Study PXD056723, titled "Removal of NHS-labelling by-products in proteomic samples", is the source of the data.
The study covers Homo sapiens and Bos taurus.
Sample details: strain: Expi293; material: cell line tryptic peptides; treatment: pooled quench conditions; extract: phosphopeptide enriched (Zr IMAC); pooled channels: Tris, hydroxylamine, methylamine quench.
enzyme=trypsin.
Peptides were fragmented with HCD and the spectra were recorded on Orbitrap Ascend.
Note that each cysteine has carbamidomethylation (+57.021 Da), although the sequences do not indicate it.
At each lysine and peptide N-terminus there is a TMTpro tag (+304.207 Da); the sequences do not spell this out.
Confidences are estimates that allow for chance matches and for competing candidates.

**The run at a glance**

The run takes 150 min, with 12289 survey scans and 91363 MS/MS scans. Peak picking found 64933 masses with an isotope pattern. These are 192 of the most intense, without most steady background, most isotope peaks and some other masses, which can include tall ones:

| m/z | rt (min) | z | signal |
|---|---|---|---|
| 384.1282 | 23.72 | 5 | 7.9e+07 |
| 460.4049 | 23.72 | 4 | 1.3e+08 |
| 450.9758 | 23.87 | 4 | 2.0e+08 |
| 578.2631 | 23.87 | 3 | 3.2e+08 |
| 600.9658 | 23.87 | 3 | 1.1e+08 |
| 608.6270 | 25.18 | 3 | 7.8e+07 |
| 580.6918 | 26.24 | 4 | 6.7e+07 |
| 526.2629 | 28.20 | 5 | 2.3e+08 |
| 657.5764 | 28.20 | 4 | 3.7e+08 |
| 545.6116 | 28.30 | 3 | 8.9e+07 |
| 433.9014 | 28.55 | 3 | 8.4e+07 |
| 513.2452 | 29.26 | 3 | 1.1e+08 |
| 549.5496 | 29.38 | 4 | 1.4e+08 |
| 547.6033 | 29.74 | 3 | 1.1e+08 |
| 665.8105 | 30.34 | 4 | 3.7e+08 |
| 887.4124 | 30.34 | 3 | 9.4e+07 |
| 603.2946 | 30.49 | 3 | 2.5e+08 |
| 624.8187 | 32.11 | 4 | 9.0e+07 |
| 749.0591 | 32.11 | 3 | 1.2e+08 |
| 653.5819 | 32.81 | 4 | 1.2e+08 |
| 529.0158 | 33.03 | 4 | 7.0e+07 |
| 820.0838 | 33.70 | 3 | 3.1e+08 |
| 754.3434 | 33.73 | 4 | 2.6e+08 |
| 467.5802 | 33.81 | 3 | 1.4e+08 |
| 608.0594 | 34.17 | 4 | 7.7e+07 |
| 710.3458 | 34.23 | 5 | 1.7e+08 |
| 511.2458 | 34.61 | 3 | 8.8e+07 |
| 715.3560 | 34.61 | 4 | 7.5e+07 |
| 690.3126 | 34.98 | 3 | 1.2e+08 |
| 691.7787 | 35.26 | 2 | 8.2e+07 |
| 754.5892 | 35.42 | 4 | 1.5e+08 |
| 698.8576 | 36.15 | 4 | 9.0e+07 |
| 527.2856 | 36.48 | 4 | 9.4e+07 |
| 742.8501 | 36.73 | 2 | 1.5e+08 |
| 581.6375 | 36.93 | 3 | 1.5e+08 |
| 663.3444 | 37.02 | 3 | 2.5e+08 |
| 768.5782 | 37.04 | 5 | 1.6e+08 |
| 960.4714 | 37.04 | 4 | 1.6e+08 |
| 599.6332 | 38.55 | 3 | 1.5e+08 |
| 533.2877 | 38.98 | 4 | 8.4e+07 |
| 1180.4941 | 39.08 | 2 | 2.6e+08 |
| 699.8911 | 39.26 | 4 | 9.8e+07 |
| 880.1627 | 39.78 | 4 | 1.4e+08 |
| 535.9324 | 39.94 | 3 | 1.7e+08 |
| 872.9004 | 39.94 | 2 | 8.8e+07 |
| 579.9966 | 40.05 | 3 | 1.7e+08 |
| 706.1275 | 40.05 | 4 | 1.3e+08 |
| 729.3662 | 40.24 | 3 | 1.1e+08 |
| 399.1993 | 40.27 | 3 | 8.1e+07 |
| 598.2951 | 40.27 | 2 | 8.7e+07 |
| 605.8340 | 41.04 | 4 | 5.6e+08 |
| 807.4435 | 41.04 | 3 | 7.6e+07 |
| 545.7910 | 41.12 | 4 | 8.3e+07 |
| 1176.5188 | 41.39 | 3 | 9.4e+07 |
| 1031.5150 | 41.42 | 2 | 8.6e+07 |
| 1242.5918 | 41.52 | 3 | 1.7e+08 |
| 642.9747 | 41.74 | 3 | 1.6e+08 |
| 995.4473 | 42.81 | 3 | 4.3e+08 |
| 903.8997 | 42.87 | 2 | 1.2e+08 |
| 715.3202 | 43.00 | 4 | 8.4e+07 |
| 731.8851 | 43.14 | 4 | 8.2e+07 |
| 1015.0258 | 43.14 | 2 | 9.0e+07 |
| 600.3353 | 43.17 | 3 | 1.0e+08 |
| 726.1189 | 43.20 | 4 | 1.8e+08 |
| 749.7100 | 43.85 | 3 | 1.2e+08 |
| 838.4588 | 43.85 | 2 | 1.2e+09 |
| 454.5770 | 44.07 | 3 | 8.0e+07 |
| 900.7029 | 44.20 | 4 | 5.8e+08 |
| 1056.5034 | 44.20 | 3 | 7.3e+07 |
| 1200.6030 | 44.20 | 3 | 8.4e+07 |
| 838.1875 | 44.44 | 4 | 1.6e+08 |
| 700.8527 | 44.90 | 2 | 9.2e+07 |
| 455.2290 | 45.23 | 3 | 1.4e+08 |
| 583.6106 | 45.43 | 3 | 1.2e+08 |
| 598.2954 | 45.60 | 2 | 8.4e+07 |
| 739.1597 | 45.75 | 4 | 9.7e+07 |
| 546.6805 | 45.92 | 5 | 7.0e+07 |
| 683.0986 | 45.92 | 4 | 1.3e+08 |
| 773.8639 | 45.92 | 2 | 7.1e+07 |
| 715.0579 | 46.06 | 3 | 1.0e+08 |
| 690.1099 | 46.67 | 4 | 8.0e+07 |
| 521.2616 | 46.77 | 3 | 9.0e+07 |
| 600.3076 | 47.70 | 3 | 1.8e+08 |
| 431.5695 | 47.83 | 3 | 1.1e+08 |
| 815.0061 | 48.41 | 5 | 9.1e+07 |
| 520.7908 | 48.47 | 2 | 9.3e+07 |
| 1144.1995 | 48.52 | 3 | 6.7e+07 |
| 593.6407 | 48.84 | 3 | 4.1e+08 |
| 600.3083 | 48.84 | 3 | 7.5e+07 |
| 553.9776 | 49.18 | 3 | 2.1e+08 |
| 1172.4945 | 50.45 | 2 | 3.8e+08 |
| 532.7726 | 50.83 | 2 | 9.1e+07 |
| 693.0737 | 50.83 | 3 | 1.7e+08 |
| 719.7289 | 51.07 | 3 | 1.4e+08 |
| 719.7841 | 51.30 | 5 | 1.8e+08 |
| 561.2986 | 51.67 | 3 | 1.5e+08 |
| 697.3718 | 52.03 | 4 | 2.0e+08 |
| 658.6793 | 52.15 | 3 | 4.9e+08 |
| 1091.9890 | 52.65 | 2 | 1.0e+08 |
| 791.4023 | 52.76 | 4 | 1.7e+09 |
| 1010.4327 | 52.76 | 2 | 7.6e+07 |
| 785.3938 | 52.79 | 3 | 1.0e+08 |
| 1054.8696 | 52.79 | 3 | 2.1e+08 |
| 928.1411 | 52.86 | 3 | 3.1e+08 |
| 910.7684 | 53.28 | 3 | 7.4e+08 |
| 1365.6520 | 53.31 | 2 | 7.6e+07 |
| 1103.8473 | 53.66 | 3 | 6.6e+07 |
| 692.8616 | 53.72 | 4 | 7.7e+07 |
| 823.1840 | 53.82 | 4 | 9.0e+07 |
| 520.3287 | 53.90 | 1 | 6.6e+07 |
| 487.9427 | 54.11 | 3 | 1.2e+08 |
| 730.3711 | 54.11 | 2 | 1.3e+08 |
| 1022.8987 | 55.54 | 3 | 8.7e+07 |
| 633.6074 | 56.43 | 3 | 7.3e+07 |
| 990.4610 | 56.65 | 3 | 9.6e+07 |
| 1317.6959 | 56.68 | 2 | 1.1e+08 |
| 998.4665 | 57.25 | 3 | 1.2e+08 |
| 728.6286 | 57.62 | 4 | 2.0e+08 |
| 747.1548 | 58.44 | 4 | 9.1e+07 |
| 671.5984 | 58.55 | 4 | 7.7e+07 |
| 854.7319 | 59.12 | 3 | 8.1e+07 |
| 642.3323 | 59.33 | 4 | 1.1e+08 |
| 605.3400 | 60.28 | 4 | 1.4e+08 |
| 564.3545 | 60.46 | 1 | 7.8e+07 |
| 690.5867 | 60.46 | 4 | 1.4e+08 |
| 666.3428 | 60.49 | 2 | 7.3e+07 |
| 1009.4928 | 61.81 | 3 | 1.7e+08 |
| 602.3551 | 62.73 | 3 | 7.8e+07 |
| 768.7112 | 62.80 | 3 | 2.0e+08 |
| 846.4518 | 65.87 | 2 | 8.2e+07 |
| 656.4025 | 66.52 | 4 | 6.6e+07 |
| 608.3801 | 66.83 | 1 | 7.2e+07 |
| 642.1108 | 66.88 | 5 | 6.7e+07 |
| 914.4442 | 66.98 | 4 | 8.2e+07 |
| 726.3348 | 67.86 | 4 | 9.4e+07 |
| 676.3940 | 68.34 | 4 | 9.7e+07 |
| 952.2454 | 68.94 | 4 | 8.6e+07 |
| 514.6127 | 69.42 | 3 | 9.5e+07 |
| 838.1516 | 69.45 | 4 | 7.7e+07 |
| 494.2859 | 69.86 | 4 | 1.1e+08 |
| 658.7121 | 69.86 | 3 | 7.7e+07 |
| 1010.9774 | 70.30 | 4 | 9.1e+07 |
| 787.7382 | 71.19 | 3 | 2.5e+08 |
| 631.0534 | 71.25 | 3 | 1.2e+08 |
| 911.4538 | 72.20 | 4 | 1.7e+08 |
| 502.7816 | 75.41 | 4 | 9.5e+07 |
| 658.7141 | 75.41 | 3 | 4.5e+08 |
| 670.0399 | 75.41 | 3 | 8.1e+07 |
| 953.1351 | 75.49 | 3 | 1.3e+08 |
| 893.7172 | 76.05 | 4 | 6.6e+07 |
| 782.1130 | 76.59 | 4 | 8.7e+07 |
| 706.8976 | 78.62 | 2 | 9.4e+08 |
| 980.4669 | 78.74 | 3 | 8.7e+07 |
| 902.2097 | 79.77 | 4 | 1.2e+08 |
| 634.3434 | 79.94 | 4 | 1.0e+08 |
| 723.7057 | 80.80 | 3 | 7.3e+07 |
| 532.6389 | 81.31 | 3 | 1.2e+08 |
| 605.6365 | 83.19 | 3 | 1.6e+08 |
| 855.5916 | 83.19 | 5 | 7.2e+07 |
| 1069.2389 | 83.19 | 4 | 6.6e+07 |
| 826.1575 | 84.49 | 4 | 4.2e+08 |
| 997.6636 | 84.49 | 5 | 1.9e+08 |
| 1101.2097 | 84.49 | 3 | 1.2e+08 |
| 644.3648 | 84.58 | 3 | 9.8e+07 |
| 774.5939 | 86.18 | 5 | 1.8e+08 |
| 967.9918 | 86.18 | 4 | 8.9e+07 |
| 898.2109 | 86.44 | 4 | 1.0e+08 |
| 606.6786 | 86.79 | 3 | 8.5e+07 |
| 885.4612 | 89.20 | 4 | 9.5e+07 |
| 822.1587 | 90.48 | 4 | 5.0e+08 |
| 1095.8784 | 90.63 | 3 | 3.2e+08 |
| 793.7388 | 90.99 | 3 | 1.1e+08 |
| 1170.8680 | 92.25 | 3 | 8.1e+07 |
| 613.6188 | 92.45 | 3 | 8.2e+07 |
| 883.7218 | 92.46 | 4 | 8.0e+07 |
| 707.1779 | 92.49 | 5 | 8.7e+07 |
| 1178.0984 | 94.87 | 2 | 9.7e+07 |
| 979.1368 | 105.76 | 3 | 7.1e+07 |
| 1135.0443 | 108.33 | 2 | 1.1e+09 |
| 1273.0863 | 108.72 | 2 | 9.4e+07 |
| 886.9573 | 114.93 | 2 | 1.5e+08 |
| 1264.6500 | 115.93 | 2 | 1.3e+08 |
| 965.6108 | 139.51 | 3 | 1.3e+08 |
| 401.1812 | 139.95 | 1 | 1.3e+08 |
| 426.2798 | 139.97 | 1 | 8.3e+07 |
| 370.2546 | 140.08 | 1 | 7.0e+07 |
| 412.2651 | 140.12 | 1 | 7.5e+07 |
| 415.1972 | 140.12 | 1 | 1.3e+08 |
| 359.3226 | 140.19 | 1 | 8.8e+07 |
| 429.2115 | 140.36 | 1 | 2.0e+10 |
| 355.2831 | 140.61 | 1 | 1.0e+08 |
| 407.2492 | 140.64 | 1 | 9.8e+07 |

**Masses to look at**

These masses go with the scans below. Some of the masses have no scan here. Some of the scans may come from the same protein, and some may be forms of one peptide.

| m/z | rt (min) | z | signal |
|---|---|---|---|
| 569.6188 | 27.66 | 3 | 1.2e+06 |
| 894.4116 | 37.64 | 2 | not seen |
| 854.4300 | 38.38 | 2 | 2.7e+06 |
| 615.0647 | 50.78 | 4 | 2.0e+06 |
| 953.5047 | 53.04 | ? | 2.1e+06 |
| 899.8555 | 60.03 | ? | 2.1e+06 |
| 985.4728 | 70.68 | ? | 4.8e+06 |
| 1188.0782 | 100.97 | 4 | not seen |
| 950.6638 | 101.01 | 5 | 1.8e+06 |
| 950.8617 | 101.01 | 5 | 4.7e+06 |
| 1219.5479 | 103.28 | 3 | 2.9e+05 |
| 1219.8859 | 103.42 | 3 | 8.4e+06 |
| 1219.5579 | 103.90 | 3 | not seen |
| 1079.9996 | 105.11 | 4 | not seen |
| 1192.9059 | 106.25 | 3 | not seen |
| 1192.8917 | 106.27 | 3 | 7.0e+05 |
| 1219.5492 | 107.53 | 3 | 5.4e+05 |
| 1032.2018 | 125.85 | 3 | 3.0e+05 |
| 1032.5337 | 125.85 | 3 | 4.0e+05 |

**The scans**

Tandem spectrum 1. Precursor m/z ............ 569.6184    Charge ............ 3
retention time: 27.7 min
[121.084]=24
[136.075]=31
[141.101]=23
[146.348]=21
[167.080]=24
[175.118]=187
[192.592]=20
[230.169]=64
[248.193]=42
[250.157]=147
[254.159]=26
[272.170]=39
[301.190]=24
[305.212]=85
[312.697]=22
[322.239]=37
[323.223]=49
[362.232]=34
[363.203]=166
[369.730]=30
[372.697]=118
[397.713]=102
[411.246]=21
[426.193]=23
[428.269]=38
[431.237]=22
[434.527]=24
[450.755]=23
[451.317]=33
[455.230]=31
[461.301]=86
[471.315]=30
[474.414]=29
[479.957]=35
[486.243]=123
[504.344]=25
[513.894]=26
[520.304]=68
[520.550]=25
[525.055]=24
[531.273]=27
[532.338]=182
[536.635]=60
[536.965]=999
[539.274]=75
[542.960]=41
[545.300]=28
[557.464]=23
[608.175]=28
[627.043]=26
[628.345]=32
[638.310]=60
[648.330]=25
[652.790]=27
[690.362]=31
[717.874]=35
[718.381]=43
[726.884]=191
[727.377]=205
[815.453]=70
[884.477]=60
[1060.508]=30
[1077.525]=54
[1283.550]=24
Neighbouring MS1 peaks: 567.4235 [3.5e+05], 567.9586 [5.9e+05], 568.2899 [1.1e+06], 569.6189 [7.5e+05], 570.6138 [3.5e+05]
Match: GVAPADS(+79.97)PEAPRR (prob. 0.99)
Protein: Ankyrin repeat and IBR domain-containing protein 1 (ANKIB1, Q9P2G1)
Fragment ions: 175.118 (y1), 250.157 (y4^2), 254.159 (PR internal), 305.212 (cleaved tag), 362.232 (b1), 363.203 (y6^2), 397.713 (y7-H3PO4^2), 411.246 (y3-NH3), 428.269 (y3), 455.230 (y8-H3PO4^2), 461.301 (b2), 504.344 (a3), 532.338 (b3), 536.965 (precursor-H3PO4^3), 539.274 (y10-H3PO4^2), 628.345 (y5), 717.874 (b12-H3PO4^2), 718.381 (b12-H3PO4^2+i), 815.453 (b6), 884.477 (b7-H3PO4), 1077.525 (y10-H3PO4)

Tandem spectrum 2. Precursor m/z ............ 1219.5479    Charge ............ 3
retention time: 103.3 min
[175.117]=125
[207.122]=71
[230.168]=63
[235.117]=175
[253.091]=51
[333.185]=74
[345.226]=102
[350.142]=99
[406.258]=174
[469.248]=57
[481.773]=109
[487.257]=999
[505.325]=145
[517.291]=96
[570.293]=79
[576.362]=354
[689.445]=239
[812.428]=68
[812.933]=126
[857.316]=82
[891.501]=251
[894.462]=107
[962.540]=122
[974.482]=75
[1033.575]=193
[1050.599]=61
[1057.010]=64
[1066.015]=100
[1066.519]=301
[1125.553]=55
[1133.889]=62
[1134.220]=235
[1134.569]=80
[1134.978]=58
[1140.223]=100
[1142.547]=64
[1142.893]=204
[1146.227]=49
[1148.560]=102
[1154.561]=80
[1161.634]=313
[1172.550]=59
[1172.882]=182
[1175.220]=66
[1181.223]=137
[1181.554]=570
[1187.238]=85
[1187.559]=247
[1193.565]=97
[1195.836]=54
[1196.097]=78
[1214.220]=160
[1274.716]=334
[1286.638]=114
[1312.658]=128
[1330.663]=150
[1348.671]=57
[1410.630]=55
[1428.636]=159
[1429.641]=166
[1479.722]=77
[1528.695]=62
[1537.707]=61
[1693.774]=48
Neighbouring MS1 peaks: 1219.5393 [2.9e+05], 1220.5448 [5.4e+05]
Match: TVAISDAAQLPHDYCTT(+79.97)PGGTLFSTT(+79.97)PGGTR (prob. 0.80); alternatively TVAISDAAQLPHDYCT(+79.97)TPGGTLFSTT(+79.97)PGGTR (prob. 0.05); alternatively other (prob. 0.15)
Protein: Eukaryotic translation initiation factor 4E-binding protein 2 (EIF4EBP2, Q13542)
Fragment ions, taking the likeliest candidate: 175.117 (y1), 207.122 (PH-CO internal), 235.117 (PH internal), 253.091 (HD internal), 333.185 (y3), 350.142 (PHD internal), 406.258 (b1), 469.248 (y5-H2O), 487.257 (y5), 505.325 (b2), 570.293 (y6-H3PO4), 576.362 (b3), 689.445 (b4), 812.428 (b13^2), 812.933 (b13^2+i), 891.501 (b6), 962.540 (b7), 1033.575 (b8), 1066.015 (b17-H3PO4^2), 1161.634 (b9), 1274.716 (b10), 1330.663 (y14-H3PO4), 1410.630 (y14-H2O), 1428.636 (y14), 1429.641 (y14+i)

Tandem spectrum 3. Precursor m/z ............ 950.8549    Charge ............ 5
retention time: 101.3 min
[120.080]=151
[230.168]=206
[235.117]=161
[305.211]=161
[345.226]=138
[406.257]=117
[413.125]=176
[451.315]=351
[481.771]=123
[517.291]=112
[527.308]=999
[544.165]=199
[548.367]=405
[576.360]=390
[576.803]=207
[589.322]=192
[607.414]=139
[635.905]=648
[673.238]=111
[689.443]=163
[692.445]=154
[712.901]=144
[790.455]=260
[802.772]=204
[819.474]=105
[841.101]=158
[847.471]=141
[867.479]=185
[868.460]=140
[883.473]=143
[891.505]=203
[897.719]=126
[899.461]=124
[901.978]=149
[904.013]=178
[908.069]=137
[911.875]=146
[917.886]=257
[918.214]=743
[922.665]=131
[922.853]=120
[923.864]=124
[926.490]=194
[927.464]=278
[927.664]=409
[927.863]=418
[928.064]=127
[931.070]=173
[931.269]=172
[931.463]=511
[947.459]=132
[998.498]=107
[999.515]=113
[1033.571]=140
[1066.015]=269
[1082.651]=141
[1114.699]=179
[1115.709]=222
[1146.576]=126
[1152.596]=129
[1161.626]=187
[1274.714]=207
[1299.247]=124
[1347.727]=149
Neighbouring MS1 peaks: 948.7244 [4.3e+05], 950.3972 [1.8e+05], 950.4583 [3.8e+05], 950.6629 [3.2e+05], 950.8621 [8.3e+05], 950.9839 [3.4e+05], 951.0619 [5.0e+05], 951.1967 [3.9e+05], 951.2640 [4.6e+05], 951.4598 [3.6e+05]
Match: TVAISDAAQLPHDYCTT(+79.97)PGGTLFSTT(+79.97)PGGTRIIYDRK with an M+1 precursor (prob. 0.20); alternatively TVAISDAAQLPHDYCTT(+79.97)PGGTLFS(+79.97)TTPGGTRIIYDRK with an M+1 precursor (prob. 0.10); alternatively TVAISDAAQLPHDYCTT(+79.97)PGGT(+79.97)LFSTTPGGTRIIYDRK with an M+1 precursor (prob. 0.05); alternatively TVAISDAAQLPHDYCT(+79.97)TPGGTLFSTT(+79.97)PGGTRIIYDRK with an M+1 precursor (prob. 0.05); alternatively other (prob. 0.60)
Protein: Eukaryotic translation initiation factor 4E-binding protein 2 (EIF4EBP2, Q13542), if the peptide is right
Fragment ions, taking the likeliest candidate: 120.080 (F immonium), 305.211 (cleaved tag), 406.257 (b1), 451.315 (y1), 527.308 (y11^3), 548.367 (a3), 576.360 (b3), 607.414 (y2), 689.443 (b4), 790.455 (y11^2), 841.101 (y20^3), 891.505 (b6), 931.070 (precursor-H3PO4^5), 931.269 (precursor-H3PO4^5+i), 931.463 (precursor-H3PO4^5+2i), 1033.571 (b8), 1066.015 (b17-H3PO4^2), 1161.626 (b9), 1274.714 (b10)

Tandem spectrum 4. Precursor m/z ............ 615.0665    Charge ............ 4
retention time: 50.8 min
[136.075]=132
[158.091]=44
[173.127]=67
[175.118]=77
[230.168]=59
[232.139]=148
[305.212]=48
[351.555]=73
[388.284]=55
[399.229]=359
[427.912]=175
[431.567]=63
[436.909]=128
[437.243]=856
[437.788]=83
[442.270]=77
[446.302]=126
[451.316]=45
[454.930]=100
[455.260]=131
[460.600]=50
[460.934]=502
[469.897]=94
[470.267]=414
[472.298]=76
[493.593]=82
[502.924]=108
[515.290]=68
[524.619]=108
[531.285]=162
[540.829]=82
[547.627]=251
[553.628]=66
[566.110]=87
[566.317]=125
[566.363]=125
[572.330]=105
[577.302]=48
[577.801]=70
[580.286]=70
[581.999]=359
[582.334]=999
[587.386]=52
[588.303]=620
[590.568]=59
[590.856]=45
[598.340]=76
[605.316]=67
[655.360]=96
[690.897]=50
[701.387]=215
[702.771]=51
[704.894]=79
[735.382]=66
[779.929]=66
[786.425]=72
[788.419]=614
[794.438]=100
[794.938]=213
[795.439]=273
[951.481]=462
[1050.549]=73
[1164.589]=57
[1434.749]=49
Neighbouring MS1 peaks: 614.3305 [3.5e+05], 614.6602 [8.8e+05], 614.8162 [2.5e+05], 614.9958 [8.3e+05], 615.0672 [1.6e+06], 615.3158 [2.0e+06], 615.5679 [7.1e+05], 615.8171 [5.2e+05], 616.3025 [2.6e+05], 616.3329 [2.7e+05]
Match: HKS(+79.97)HDNVYSLGGLEGR (prob. 0.99)
Protein: Pleckstrin homology-like domain family B member 2 (PHLDB2, Q86SQ0)
Fragment ions: 136.075 (Y immonium), 158.091 (y1-NH3), 175.118 (y1), 232.139 (y2), 305.212 (cleaved tag), 437.788 (b2^2), 442.270 (b1), 469.897 (b6^3), 472.298 (b3-H3PO4^2), 502.924 (b7^3), 531.285 (y5), 540.829 (b4-H3PO4^2), 588.303 (y6), 590.568 (precursor-H3PO4^4), 598.340 (b5-H3PO4^2), 655.360 (b6-H3PO4^2), 701.387 (y7), 704.894 (b7-H3PO4^2), 786.425 (b8-H3PO4^2), 788.419 (y8), 951.481 (y9), 1050.549 (y10), 1164.589 (y11)

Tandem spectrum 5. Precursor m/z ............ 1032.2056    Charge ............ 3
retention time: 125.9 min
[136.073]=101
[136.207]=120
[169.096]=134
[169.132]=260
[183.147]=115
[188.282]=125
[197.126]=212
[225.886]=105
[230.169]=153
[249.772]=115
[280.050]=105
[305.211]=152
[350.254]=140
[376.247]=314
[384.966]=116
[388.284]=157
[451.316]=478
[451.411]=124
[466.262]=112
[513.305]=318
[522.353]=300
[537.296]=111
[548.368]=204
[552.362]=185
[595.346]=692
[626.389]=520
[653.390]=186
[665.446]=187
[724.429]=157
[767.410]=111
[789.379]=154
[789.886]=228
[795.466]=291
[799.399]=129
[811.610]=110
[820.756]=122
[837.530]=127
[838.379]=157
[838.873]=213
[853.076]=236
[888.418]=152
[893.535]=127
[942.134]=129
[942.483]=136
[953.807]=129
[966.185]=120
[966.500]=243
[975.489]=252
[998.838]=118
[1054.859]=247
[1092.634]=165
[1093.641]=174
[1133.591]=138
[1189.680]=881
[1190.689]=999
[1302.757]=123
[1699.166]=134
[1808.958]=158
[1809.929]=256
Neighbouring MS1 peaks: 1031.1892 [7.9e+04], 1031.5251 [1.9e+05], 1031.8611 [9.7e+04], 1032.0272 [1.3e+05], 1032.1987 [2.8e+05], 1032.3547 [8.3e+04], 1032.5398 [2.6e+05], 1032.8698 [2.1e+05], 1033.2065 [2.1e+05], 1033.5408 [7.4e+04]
Match: AHLPLGQS(+79.97)NSCGSVLPPSLAAMAK (prob. 0.40); alternatively AHLPLGQSNS(+79.97)CGSVLPPSLAAMAK (prob. 0.35); alternatively AHLPLGQSNSCGS(+79.97)VLPPSLAAMAK (prob. 0.25)
Protein: Pleckstrin homology-like domain family B member 2 (PHLDB2, Q86SQ0)
Fragment ions, taking the likeliest candidate: 305.211 (cleaved tag), 376.247 (b1), 451.316 (y1), 466.262 (PPSLA internal), 513.305 (b2), 522.353 (y2), 537.296 (PPSLAA internal), 595.346 (y9^2), 626.389 (b3), 653.390 (y3), 724.429 (y4), 795.466 (y5), 838.379 (b13-H2O^2), 838.873 (b13-NH3^2), 893.535 (b6), 1092.634 (y8), 1093.641 (y8+i), 1189.680 (y9), 1190.689 (y9+i), 1302.757 (y10)

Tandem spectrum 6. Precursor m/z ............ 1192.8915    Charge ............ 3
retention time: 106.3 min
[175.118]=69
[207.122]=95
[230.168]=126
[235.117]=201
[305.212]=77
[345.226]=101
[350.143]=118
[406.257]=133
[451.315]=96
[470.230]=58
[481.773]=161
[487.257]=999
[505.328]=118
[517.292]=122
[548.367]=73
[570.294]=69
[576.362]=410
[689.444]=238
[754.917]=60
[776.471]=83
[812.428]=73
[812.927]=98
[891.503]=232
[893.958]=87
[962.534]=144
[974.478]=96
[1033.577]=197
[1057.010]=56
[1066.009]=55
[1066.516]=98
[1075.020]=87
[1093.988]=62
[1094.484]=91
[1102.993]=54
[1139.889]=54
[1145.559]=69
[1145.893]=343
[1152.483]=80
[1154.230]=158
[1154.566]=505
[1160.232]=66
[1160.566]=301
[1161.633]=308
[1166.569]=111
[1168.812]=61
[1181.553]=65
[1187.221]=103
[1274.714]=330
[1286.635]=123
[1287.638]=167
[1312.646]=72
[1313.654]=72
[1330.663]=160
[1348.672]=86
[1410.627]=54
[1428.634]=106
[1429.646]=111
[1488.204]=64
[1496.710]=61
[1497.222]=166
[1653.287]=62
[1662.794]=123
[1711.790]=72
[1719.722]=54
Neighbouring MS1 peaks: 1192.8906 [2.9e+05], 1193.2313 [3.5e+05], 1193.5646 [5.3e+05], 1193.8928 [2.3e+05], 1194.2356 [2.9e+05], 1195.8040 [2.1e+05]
Match: TVAISDAAQLPHDYCTTPGGTLFSTT(+79.97)PGGTR (prob. 0.85); alternatively TVAISDAAQLPHDYCTTPGGTLFS(+79.97)TTPGGTR (prob. 0.10)
Protein: Eukaryotic translation initiation factor 4E-binding protein 2 (EIF4EBP2, Q13542)
Fragment ions, taking the likeliest candidate: 175.118 (y1), 207.122 (PH-CO internal), 235.117 (PH internal), 305.212 (cleaved tag), 350.143 (PHD internal), 406.257 (b1), 470.230 (y5-NH3), 487.257 (y5), 505.328 (b2), 548.367 (a3), 570.294 (y6-H3PO4), 576.362 (b3), 689.444 (b4), 754.917 (b12^2), 776.471 (b5), 812.428 (b13^2), 812.927 (b13^2+i), 891.503 (b6), 893.958 (b14^2), 962.534 (b7), 1033.577 (b8), 1066.009 (b17-H2O^2), 1066.516 (b17-NH3^2), 1075.020 (b17^2), 1102.993 (y21-H3PO4^2), 1160.232 (precursor-H3PO4^3), 1161.633 (b9), 1187.221 (precursor-NH3^3), 1274.714 (b10), 1287.638 (b22^2), 1330.663 (y14-H3PO4), 1410.627 (y14-H2O), 1428.634 (y14), 1429.646 (y14+i), 1496.710 (b26-H3PO4^2), 1497.222 (b26-H3PO4^2+i)

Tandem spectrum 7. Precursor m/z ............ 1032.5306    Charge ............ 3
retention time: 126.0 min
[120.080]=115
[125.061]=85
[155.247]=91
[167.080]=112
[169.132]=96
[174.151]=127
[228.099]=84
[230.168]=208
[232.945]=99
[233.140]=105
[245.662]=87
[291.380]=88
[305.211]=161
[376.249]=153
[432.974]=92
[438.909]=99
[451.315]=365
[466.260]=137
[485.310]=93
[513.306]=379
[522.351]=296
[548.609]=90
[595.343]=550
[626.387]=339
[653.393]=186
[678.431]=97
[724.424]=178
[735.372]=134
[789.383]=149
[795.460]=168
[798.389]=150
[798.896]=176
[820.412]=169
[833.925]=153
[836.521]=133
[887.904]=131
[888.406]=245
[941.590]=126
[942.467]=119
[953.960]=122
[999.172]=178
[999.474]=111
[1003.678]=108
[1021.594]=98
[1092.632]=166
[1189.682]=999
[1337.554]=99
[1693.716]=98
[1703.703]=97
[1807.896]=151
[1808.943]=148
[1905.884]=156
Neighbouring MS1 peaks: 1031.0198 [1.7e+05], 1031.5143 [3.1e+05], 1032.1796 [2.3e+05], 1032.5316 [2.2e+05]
Match: AHLPLGQSNSCGS(+79.97)VLPPSLAAMAK with an M+1 precursor (prob. 0.75); alternatively AHLPLGQS(+79.97)NSCGSVLPPSLAAMAK with an M+1 precursor (prob. 0.15); alternatively AHLPLGQSNS(+79.97)CGSVLPPSLAAMAK with an M+1 precursor (prob. 0.10)
Protein: Pleckstrin homology-like domain family B member 2 (PHLDB2, Q86SQ0)
Fragment ions, taking the likeliest candidate: 305.211 (cleaved tag), 376.249 (b1), 451.315 (y1), 466.260 (PPSLA internal), 485.310 (a2), 513.306 (b2), 522.351 (y2), 595.343 (y9^2), 626.387 (b3), 653.393 (y3), 724.424 (y4), 735.372 (b11^2), 795.460 (y5), 798.389 (b13-H3PO4^2), 798.896 (b13-H3PO4^2+i), 836.521 (b5), 887.904 (b14-H2O^2), 888.406 (b14-NH3^2), 1021.594 (b7), 1092.632 (y8), 1189.682 (y9), 1807.896 (b15-H3PO4), 1905.884 (b15)

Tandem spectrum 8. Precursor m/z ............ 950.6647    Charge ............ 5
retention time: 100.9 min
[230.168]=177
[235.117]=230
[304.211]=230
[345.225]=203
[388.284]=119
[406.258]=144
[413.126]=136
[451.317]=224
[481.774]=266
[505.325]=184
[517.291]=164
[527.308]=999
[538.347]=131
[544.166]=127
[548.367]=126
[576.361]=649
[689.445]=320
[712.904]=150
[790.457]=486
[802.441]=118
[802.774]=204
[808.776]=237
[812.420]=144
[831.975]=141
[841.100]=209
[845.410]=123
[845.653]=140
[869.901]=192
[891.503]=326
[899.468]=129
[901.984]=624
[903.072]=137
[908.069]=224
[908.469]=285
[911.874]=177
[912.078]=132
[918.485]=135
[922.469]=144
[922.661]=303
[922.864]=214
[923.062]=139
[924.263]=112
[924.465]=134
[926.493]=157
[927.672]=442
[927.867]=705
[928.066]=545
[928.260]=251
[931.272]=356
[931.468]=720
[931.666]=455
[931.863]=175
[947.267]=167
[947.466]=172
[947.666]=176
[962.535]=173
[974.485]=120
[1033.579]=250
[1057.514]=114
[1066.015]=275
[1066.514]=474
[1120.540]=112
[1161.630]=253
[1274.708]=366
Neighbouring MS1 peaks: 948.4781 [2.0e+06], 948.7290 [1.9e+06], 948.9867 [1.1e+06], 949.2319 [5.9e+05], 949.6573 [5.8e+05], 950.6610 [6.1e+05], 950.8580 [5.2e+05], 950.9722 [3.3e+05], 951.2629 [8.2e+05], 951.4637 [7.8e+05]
Match: TVAISDAAQLPHDYCTT(+79.97)PGGTLFSTT(+79.97)PGGTRIIYDRK (prob. 0.40); alternatively TVAISDAAQLPHDYCT(+79.97)TPGGTLFSTT(+79.97)PGGTRIIYDRK (prob. 0.10); alternatively TVAISDAAQLPHDYCTTPGGTLFS(+79.97)TT(+79.97)PGGTRIIYDRK (prob. 0.10); alternatively TVAISDAAQLPHDYCTTPGGTLFST(+79.97)T(+79.97)PGGTRIIYDRK (prob. 0.10); alternatively other (prob. 0.30)
Protein: Eukaryotic translation initiation factor 4E-binding protein 2 (EIF4EBP2, Q13542), if the peptide is right
Fragment ions, taking the likeliest candidate: 304.211 (y2^2), 406.258 (b1), 451.317 (y1), 505.325 (b2), 527.308 (y11^3), 548.367 (a3), 576.361 (b3), 689.445 (b4), 790.457 (y11^2), 831.975 (y12-H3PO4^2), 841.100 (y20^3), 891.503 (b6), 962.535 (b7), 1033.579 (b8), 1066.015 (b17-H3PO4^2), 1066.514 (b17-H3PO4^2+i), 1161.630 (b9), 1274.708 (b10)

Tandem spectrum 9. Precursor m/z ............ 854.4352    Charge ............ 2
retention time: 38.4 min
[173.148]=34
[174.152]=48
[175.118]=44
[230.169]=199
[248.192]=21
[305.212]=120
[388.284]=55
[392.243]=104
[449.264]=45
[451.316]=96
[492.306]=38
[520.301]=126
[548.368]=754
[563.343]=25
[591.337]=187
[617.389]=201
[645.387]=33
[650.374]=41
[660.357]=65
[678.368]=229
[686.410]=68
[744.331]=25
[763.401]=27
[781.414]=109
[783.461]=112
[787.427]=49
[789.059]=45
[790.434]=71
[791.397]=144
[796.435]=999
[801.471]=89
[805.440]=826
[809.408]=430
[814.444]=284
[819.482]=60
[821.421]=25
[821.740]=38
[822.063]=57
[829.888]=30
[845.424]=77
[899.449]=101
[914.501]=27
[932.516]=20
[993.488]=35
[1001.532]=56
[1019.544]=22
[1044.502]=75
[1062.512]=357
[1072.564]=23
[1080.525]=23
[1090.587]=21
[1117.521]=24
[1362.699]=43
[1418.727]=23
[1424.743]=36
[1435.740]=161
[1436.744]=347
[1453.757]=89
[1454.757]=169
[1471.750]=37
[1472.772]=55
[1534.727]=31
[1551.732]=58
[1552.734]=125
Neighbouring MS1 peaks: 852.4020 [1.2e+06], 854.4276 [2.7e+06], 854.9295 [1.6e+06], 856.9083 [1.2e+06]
Match: SGAASMPSS(+79.97)PK (prob. 0.99)
Protein: Pleckstrin homology-like domain family B member 2 (PHLDB2, Q86SQ0)
Fragment ions: 305.212 (cleaved tag), 392.243 (b1), 449.264 (b2), 451.316 (y1), 492.306 (a3), 520.301 (b3), 548.368 (y2), 563.343 (a4), 591.337 (b4), 617.389 (y3-H3PO4), 650.374 (a5), 660.357 (b5-H2O), 678.368 (b5), 781.414 (a6), 791.397 (b6-H2O), 801.471 (y5-H3PO4), 805.440 (precursor-H3PO4^2), 809.408 (b6), 845.424 (precursor-H2O^2), 899.449 (y5), 932.516 (y6-H3PO4), 993.488 (b8), 1019.544 (y7-H3PO4), 1062.512 (b9-H3PO4), 1090.587 (y8-H3PO4), 1117.521 (y7)

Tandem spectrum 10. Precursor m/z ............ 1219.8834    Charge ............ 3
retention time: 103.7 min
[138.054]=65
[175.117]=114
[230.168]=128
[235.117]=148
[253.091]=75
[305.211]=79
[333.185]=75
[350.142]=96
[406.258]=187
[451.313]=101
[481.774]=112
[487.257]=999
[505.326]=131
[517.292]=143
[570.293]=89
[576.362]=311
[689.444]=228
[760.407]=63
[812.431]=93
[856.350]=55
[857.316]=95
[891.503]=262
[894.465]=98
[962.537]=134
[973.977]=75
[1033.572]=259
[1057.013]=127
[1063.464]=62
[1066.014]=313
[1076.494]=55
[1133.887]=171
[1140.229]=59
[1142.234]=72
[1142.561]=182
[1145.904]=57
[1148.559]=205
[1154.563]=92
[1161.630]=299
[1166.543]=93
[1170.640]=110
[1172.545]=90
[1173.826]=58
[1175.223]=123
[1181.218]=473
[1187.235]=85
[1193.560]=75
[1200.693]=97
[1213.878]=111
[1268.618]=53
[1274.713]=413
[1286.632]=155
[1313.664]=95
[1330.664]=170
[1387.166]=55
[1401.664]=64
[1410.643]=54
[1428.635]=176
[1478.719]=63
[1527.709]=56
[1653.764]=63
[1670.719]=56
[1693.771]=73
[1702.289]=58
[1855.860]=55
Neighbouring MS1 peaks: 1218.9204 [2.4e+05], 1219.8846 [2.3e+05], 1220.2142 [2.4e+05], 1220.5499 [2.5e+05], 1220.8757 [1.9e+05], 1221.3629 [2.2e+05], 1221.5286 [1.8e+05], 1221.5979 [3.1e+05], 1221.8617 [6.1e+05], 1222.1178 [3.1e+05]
Match: TVAISDAAQLPHDYCTT(+79.97)PGGTLFSTT(+79.97)PGGTR with an M+1 precursor (prob. 0.85); alternatively TVAISDAAQLPHDYCT(+79.97)TPGGTLFSTT(+79.97)PGGTR with an M+1 precursor (prob. 0.05)
Protein: Eukaryotic translation initiation factor 4E-binding protein 2 (EIF4EBP2, Q13542)
Fragment ions, taking the likeliest candidate: 175.117 (y1), 235.117 (PH internal), 253.091 (HD internal), 305.211 (cleaved tag), 333.185 (y3), 350.142 (PHD internal), 406.258 (b1), 487.257 (y5), 505.326 (b2), 570.293 (y6-H3PO4), 576.362 (b3), 689.444 (b4), 812.431 (b13^2), 856.350 (y8), 891.503 (b6), 962.537 (b7), 973.977 (b15^2), 1033.572 (b8), 1066.014 (b17-H3PO4^2), 1161.630 (b9), 1213.878 (precursor-NH3^3), 1274.713 (b10), 1330.664 (y14-H3PO4), 1410.643 (y14-H2O), 1428.635 (y14)

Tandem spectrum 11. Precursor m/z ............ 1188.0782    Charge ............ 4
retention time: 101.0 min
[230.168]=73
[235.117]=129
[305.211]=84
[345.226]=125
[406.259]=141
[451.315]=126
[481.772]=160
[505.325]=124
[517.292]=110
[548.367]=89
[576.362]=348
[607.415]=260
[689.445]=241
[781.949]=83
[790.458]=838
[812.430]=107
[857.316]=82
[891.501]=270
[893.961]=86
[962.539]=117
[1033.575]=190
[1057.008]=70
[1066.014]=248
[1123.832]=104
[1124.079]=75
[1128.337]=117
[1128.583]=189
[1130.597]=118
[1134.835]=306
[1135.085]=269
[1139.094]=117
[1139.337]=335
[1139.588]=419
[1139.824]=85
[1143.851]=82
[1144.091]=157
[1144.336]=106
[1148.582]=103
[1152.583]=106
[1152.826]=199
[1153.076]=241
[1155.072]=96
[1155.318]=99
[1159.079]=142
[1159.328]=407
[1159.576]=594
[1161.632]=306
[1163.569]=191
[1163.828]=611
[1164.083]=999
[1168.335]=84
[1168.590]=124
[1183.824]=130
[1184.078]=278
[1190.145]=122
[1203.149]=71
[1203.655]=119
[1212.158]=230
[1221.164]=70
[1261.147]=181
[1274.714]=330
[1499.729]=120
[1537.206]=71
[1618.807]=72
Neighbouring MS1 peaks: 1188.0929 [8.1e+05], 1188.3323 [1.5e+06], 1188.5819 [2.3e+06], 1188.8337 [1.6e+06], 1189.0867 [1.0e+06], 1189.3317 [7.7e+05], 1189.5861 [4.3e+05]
Compared with scan 6, the neutral mass is about 1172.63 Da heavier. The peaks in common include that scan's b4, b6, b7, b8, b9, b10, b13^2 and b14^2.
Match: TVAISDAAQLPHDYCTT(+79.97)PGGTLFSTT(+79.97)PGGTRIIYDRK (prob. 0.50); alternatively TVAISDAAQLPHDYCTT(+79.97)PGGTLFS(+79.97)TTPGGTRIIYDRK (prob. 0.20); alternatively TVAISDAAQLPHDYCTT(+79.97)PGGT(+79.97)LFSTTPGGTRIIYDRK (prob. 0.10); alternatively TVAISDAAQLPHDYCTT(+79.97)PGGTLFST(+79.97)TPGGTRIIYDRK (prob. 0.05); alternatively other (prob. 0.15)
Protein: Eukaryotic translation initiation factor 4E-binding protein 2 (EIF4EBP2, Q13542)
Fragment ions, taking the likeliest candidate: 305.211 (cleaved tag), 406.259 (b1), 451.315 (y1), 505.325 (b2), 548.367 (a3), 576.362 (b3), 607.415 (y2), 689.445 (b4), 781.949 (y11-NH3^2), 790.458 (y11^2), 812.430 (b13^2), 891.501 (b6), 893.961 (b14^2), 962.539 (b7), 1033.575 (b8), 1066.014 (b17-H3PO4^2), 1161.632 (b9), 1183.824 (precursor-NH3^4), 1184.078 (precursor-NH3^4+i), 1212.158 (y20-H3PO4^2), 1261.147 (y20^2), 1274.714 (b10)

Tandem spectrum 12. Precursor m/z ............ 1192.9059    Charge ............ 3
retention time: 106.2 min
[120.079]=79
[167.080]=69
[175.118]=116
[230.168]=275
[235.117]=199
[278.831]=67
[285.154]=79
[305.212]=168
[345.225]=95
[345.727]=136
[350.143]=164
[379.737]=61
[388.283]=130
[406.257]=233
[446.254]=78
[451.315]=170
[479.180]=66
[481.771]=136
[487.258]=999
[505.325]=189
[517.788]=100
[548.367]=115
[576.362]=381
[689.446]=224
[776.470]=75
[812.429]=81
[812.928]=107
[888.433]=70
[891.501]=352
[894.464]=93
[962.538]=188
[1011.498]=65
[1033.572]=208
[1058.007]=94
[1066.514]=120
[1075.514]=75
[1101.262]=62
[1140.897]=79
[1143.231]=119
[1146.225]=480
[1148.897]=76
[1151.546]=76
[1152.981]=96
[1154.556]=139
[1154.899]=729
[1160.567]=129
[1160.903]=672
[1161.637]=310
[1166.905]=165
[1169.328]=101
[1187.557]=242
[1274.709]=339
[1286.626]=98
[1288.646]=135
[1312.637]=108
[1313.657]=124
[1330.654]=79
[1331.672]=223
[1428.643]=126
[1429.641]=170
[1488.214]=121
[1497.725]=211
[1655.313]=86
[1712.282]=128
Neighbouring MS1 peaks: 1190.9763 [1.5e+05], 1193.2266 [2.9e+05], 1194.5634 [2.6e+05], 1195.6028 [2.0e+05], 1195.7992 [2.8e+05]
Match: TVAISDAAQLPHDYCTTPGGTLFSTT(+79.97)PGGTR (prob. 0.35); alternatively TVAISDAAQLPHDYCTTPGGTLFS(+79.97)TTPGGTR (prob. 0.30); alternatively TVAISDAAQLPHDYCTTPGGT(+79.97)LFSTTPGGTR (prob. 0.15); alternatively TVAISDAAQLPHDYCTTPGGTLFST(+79.97)TPGGTR (prob. 0.10); alternatively other (prob. 0.10)
Protein: Eukaryotic translation initiation factor 4E-binding protein 2 (EIF4EBP2, Q13542)
Fragment ions, taking the likeliest candidate: 120.079 (F immonium), 175.118 (y1), 305.212 (cleaved tag), 350.143 (PHD internal), 406.257 (b1), 487.258 (y5), 505.325 (b2), 548.367 (a3), 576.362 (b3), 689.446 (b4), 776.470 (b5), 812.429 (b13^2), 812.928 (b13^2+i), 891.501 (b6), 962.538 (b7), 1033.572 (b8), 1066.514 (b17-NH3^2), 1161.637 (b9), 1274.709 (b10), 1330.654 (y14-H3PO4), 1428.643 (y14), 1429.641 (y14+i)

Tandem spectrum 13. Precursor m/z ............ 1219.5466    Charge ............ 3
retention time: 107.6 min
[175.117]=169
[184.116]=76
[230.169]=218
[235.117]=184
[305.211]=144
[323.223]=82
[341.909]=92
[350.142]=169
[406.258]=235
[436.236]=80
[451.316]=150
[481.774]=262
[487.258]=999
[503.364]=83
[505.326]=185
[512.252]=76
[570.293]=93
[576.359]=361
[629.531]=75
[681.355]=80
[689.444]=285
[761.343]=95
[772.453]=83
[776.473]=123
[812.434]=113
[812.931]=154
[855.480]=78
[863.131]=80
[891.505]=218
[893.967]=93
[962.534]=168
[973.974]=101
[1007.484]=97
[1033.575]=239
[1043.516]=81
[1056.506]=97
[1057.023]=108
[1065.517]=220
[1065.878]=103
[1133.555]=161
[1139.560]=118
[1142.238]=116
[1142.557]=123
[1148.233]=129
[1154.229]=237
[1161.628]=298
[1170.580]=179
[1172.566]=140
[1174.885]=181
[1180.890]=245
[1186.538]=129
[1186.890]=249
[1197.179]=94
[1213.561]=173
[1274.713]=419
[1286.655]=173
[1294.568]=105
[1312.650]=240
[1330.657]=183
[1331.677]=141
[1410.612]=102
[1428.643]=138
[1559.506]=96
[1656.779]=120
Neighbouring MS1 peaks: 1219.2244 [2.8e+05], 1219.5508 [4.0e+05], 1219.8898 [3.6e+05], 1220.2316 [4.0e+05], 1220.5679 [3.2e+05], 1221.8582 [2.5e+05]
Compared with scan 6, the neutral mass is about 79.97 Da heavier. Shared peaks include scan 6's b8, b9, b10, b13^2, b14^2, y1, y5 and y14.
Match: TVAISDAAQLPHDYCTT(+79.97)PGGTLFSTT(+79.97)PGGTR (prob. 0.75); alternatively TVAISDAAQLPHDYCT(+79.97)TPGGTLFSTT(+79.97)PGGTR (prob. 0.05); alternatively TVAISDAAQLPHDYCTT(+79.97)PGGTLFS(+79.97)TTPGGTR (prob. 0.05); alternatively other (prob. 0.15)
Protein: Eukaryotic translation initiation factor 4E-binding protein 2 (EIF4EBP2, Q13542)
Fragment ions, taking the likeliest candidate: 175.117 (y1), 235.117 (PH internal), 305.211 (cleaved tag), 350.142 (PHD internal), 406.258 (b1), 487.258 (y5), 505.326 (b2), 570.293 (y6-H3PO4), 576.359 (b3), 689.444 (b4), 776.473 (b5), 812.434 (b13^2), 812.931 (b13^2+i), 891.505 (b6), 893.967 (b14^2), 962.534 (b7), 973.974 (b15^2), 1033.575 (b8), 1161.628 (b9), 1186.890 (precursor-H3PO4^3), 1213.561 (precursor-H2O^3), 1274.713 (b10), 1330.657 (y14-H3PO4), 1410.612 (y14-H2O), 1428.643 (y14)

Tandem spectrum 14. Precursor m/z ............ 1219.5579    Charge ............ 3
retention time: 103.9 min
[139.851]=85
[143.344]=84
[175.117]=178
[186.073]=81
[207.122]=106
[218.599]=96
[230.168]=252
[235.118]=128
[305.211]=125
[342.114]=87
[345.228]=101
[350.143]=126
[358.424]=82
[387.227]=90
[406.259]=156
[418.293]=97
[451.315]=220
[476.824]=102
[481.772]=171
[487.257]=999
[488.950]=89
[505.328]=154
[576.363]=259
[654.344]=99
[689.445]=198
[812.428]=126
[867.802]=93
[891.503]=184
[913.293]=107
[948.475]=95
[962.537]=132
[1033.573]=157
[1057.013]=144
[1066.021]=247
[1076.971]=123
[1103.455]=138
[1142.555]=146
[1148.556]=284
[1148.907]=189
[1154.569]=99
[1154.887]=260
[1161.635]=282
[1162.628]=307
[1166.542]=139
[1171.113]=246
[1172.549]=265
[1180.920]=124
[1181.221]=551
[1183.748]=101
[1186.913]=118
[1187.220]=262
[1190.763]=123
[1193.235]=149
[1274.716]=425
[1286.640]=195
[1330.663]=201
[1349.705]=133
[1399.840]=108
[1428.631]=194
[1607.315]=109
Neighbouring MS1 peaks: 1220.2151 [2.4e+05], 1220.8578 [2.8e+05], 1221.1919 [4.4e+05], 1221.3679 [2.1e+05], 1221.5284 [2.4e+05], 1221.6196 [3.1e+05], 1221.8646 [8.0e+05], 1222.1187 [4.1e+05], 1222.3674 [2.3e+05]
Match: TVAISDAAQLPHDYCTT(+79.97)PGGTLFSTT(+79.97)PGGTR (prob. 0.30); alternatively TVAISDAAQLPHDYCTT(+79.97)PGGTLFS(+79.97)TTPGGTR (prob. 0.25); alternatively TVAISDAAQLPHDYCTT(+79.97)PGGT(+79.97)LFSTTPGGTR (prob. 0.15); alternatively TVAISDAAQLPHDYCTT(+79.97)PGGTLFST(+79.97)TPGGTR (prob. 0.05); alternatively other (prob. 0.25)
Protein: Eukaryotic translation initiation factor 4E-binding protein 2 (EIF4EBP2, Q13542), if the peptide is right
Fragment ions, taking the likeliest candidate: 175.117 (y1), 305.211 (cleaved tag), 350.143 (PHD internal), 406.259 (b1), 487.257 (y5), 505.328 (b2), 576.363 (b3), 689.445 (b4), 812.428 (b13^2), 891.503 (b6), 962.537 (b7), 1033.573 (b8), 1066.021 (b17-H3PO4^2), 1161.635 (b9), 1162.628 (b9+i), 1274.716 (b10), 1330.663 (y14-H3PO4), 1428.631 (y14)

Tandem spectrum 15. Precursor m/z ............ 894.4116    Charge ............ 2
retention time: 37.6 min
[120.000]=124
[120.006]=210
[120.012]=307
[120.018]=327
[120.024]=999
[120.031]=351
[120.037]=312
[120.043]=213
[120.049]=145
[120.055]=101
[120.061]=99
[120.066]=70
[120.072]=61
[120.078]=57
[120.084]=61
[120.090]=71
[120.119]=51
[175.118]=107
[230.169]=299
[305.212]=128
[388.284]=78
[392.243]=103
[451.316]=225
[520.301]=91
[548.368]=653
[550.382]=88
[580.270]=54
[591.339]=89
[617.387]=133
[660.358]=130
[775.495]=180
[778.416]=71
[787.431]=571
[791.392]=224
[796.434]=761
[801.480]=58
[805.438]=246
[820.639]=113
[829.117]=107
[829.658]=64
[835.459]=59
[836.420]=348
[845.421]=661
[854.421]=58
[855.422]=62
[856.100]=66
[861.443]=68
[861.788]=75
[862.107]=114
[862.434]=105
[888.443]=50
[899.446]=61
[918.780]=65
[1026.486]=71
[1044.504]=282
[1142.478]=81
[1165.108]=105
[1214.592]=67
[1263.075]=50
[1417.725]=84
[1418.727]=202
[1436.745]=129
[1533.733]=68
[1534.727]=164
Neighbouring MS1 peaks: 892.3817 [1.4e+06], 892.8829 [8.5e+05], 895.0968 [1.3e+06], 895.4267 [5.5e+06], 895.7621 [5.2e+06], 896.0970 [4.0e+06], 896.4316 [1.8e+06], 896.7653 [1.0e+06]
Relative to scan 9, the neutral mass is about 79.95 Da heavier. The peaks in common include scan 9's b1, b3, b4, y1, y2 and y5.
Match: SGAAS(+79.97)MPSS(+79.97)PK (prob. 0.95)
Protein: Pleckstrin homology-like domain family B member 2 (PHLDB2, Q86SQ0)
Fragment ions: 305.212 (cleaved tag), 392.243 (b1), 451.316 (y1), 520.301 (b3), 548.368 (y2), 591.339 (b4), 617.387 (y3-H3PO4), 660.358 (b5-H3PO4), 791.392 (b6-H3PO4), 801.480 (y5-H3PO4), 845.421 (precursor-H3PO4^2), 888.443 (b7-H3PO4), 899.446 (y5), 1142.478 (b9-H3PO4)

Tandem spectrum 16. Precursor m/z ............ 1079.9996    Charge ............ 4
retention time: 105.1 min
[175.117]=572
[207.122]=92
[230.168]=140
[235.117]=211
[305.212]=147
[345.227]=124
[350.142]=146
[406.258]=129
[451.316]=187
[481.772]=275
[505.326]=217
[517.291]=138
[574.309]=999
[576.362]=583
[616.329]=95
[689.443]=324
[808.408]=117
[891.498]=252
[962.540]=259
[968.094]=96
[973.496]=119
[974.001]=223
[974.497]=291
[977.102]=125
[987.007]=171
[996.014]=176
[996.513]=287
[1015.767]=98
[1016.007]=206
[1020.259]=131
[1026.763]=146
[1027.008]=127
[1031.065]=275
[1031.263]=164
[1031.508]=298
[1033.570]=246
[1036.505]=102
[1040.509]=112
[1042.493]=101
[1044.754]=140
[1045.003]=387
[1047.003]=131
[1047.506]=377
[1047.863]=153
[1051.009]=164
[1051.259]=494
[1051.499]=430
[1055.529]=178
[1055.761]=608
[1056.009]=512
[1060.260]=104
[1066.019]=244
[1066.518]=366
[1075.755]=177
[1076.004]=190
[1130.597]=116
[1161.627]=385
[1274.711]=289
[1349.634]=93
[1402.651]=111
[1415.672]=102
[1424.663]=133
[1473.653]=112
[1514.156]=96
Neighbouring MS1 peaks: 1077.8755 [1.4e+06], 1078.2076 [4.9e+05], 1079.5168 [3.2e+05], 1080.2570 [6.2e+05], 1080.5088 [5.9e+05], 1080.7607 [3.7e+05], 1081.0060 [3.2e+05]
Match: TVAISDAAQLPHDYCTT(+79.97)PGGTLFSTT(+79.97)PGGTRIIYDR (prob. 0.40); alternatively TVAISDAAQLPHDYCTT(+79.97)PGGTLFS(+79.97)TTPGGTRIIYDR (prob. 0.25); alternatively TVAISDAAQLPHDYCTT(+79.97)PGGT(+79.97)LFSTTPGGTRIIYDR (prob. 0.10); alternatively TVAISDAAQLPHDYCTT(+79.97)PGGTLFST(+79.97)TPGGTRIIYDR (prob. 0.05); alternatively other (prob. 0.20)
Protein: Eukaryotic translation initiation factor 4E-binding protein 2 (EIF4EBP2, Q13542), if the peptide is right
Fragment ions, taking the likeliest candidate: 175.117 (y1), 207.122 (PH-CO internal), 235.117 (PH internal), 305.212 (cleaved tag), 350.142 (PHD internal), 406.258 (b1), 505.326 (b2), 574.309 (y10^2), 576.362 (b3), 689.443 (b4), 891.498 (b6), 962.540 (b7), 996.014 (y19-H3PO4^2), 996.513 (y19-H3PO4^2+i), 1016.007 (b16-NH3^2), 1033.570 (b8), 1036.505 (y19-NH3^2), 1045.003 (y19^2), 1055.529 (precursor-H3PO4^4), 1066.019 (b17-H3PO4^2), 1066.518 (b17-H3PO4^2+i), 1075.755 (precursor-NH3^4), 1076.004 (precursor-NH3^4+i), 1130.597 (y10-NH3), 1161.627 (b9), 1274.711 (b10)

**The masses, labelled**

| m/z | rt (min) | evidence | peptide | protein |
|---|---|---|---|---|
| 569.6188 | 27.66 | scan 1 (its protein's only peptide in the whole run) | GVAPADS(+79.97)PEAPRR | ANKIB1 (rests on one peptide) |
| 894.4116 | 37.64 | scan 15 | SGAAS(+79.97)MPSS(+79.97)PK | PHLDB2 |
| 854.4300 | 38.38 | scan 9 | SGAASMPSS(+79.97)PK | PHLDB2 |
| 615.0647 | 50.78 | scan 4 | HKS(+79.97)HDNVYSLGGLEGR | PHLDB2 |
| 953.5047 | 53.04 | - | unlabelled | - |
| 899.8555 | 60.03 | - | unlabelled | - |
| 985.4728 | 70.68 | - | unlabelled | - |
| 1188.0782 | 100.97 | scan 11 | TVAISDAAQLPHDYCTT(+79.97)PGGTLFSTT(+79.97)PGGTRIIYDRK (site uncertain) | EIF4EBP2 |
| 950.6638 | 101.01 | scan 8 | TVAISDAAQLPHDYCTT(+79.97)PGGTLFSTT(+79.97)PGGTRIIYDRK (only a guess) | EIF4EBP2, if the peptide is right |
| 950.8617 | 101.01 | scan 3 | TVAISDAAQLPHDYCTT(+79.97)PGGTLFSTT(+79.97)PGGTRIIYDRK with an M+1 precursor (only a guess) | EIF4EBP2, if the peptide is right |
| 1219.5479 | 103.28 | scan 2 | TVAISDAAQLPHDYCTT(+79.97)PGGTLFSTT(+79.97)PGGTR (site uncertain) | EIF4EBP2 |
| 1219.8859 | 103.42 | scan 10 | TVAISDAAQLPHDYCTT(+79.97)PGGTLFSTT(+79.97)PGGTR with an M+1 precursor (site uncertain) | EIF4EBP2 |
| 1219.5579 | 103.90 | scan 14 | TVAISDAAQLPHDYCTT(+79.97)PGGTLFSTT(+79.97)PGGTR (only a guess) | EIF4EBP2, if the peptide is right |
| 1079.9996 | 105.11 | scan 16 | TVAISDAAQLPHDYCTT(+79.97)PGGTLFSTT(+79.97)PGGTRIIYDR (only a guess) | EIF4EBP2, if the peptide is right |
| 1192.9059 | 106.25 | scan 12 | TVAISDAAQLPHDYCTTPGGTLFSTT(+79.97)PGGTR (site uncertain) | EIF4EBP2 |
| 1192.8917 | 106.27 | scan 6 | TVAISDAAQLPHDYCTTPGGTLFSTT(+79.97)PGGTR (site uncertain) | EIF4EBP2 |
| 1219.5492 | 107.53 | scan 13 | TVAISDAAQLPHDYCTT(+79.97)PGGTLFSTT(+79.97)PGGTR (site uncertain) | EIF4EBP2 |
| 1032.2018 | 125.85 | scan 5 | AHLPLGQS(+79.97)NSCGSVLPPSLAAMAK (site uncertain) | PHLDB2 |
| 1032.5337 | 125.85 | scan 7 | AHLPLGQSNSCGS(+79.97)VLPPSLAAMAK with an M+1 precursor (site uncertain) | PHLDB2 |

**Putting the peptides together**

- Scans 2, 6, 10, 11, 12 and 13: 2 peptides of Eukaryotic translation initiation factor 4E-binding protein 2 (EIF4EBP2, Q13542). These scans cover residues 21-57 of its 120 residues. Scans 3, 8, 14 and 16 may belong here too.
- Scans 4, 5, 7, 9 and 15: 3 peptides of Pleckstrin homology-like domain family B member 2 (PHLDB2, Q86SQ0). These scans cover residues 155-170, 196-206 and 925-948 of its 1253 residues.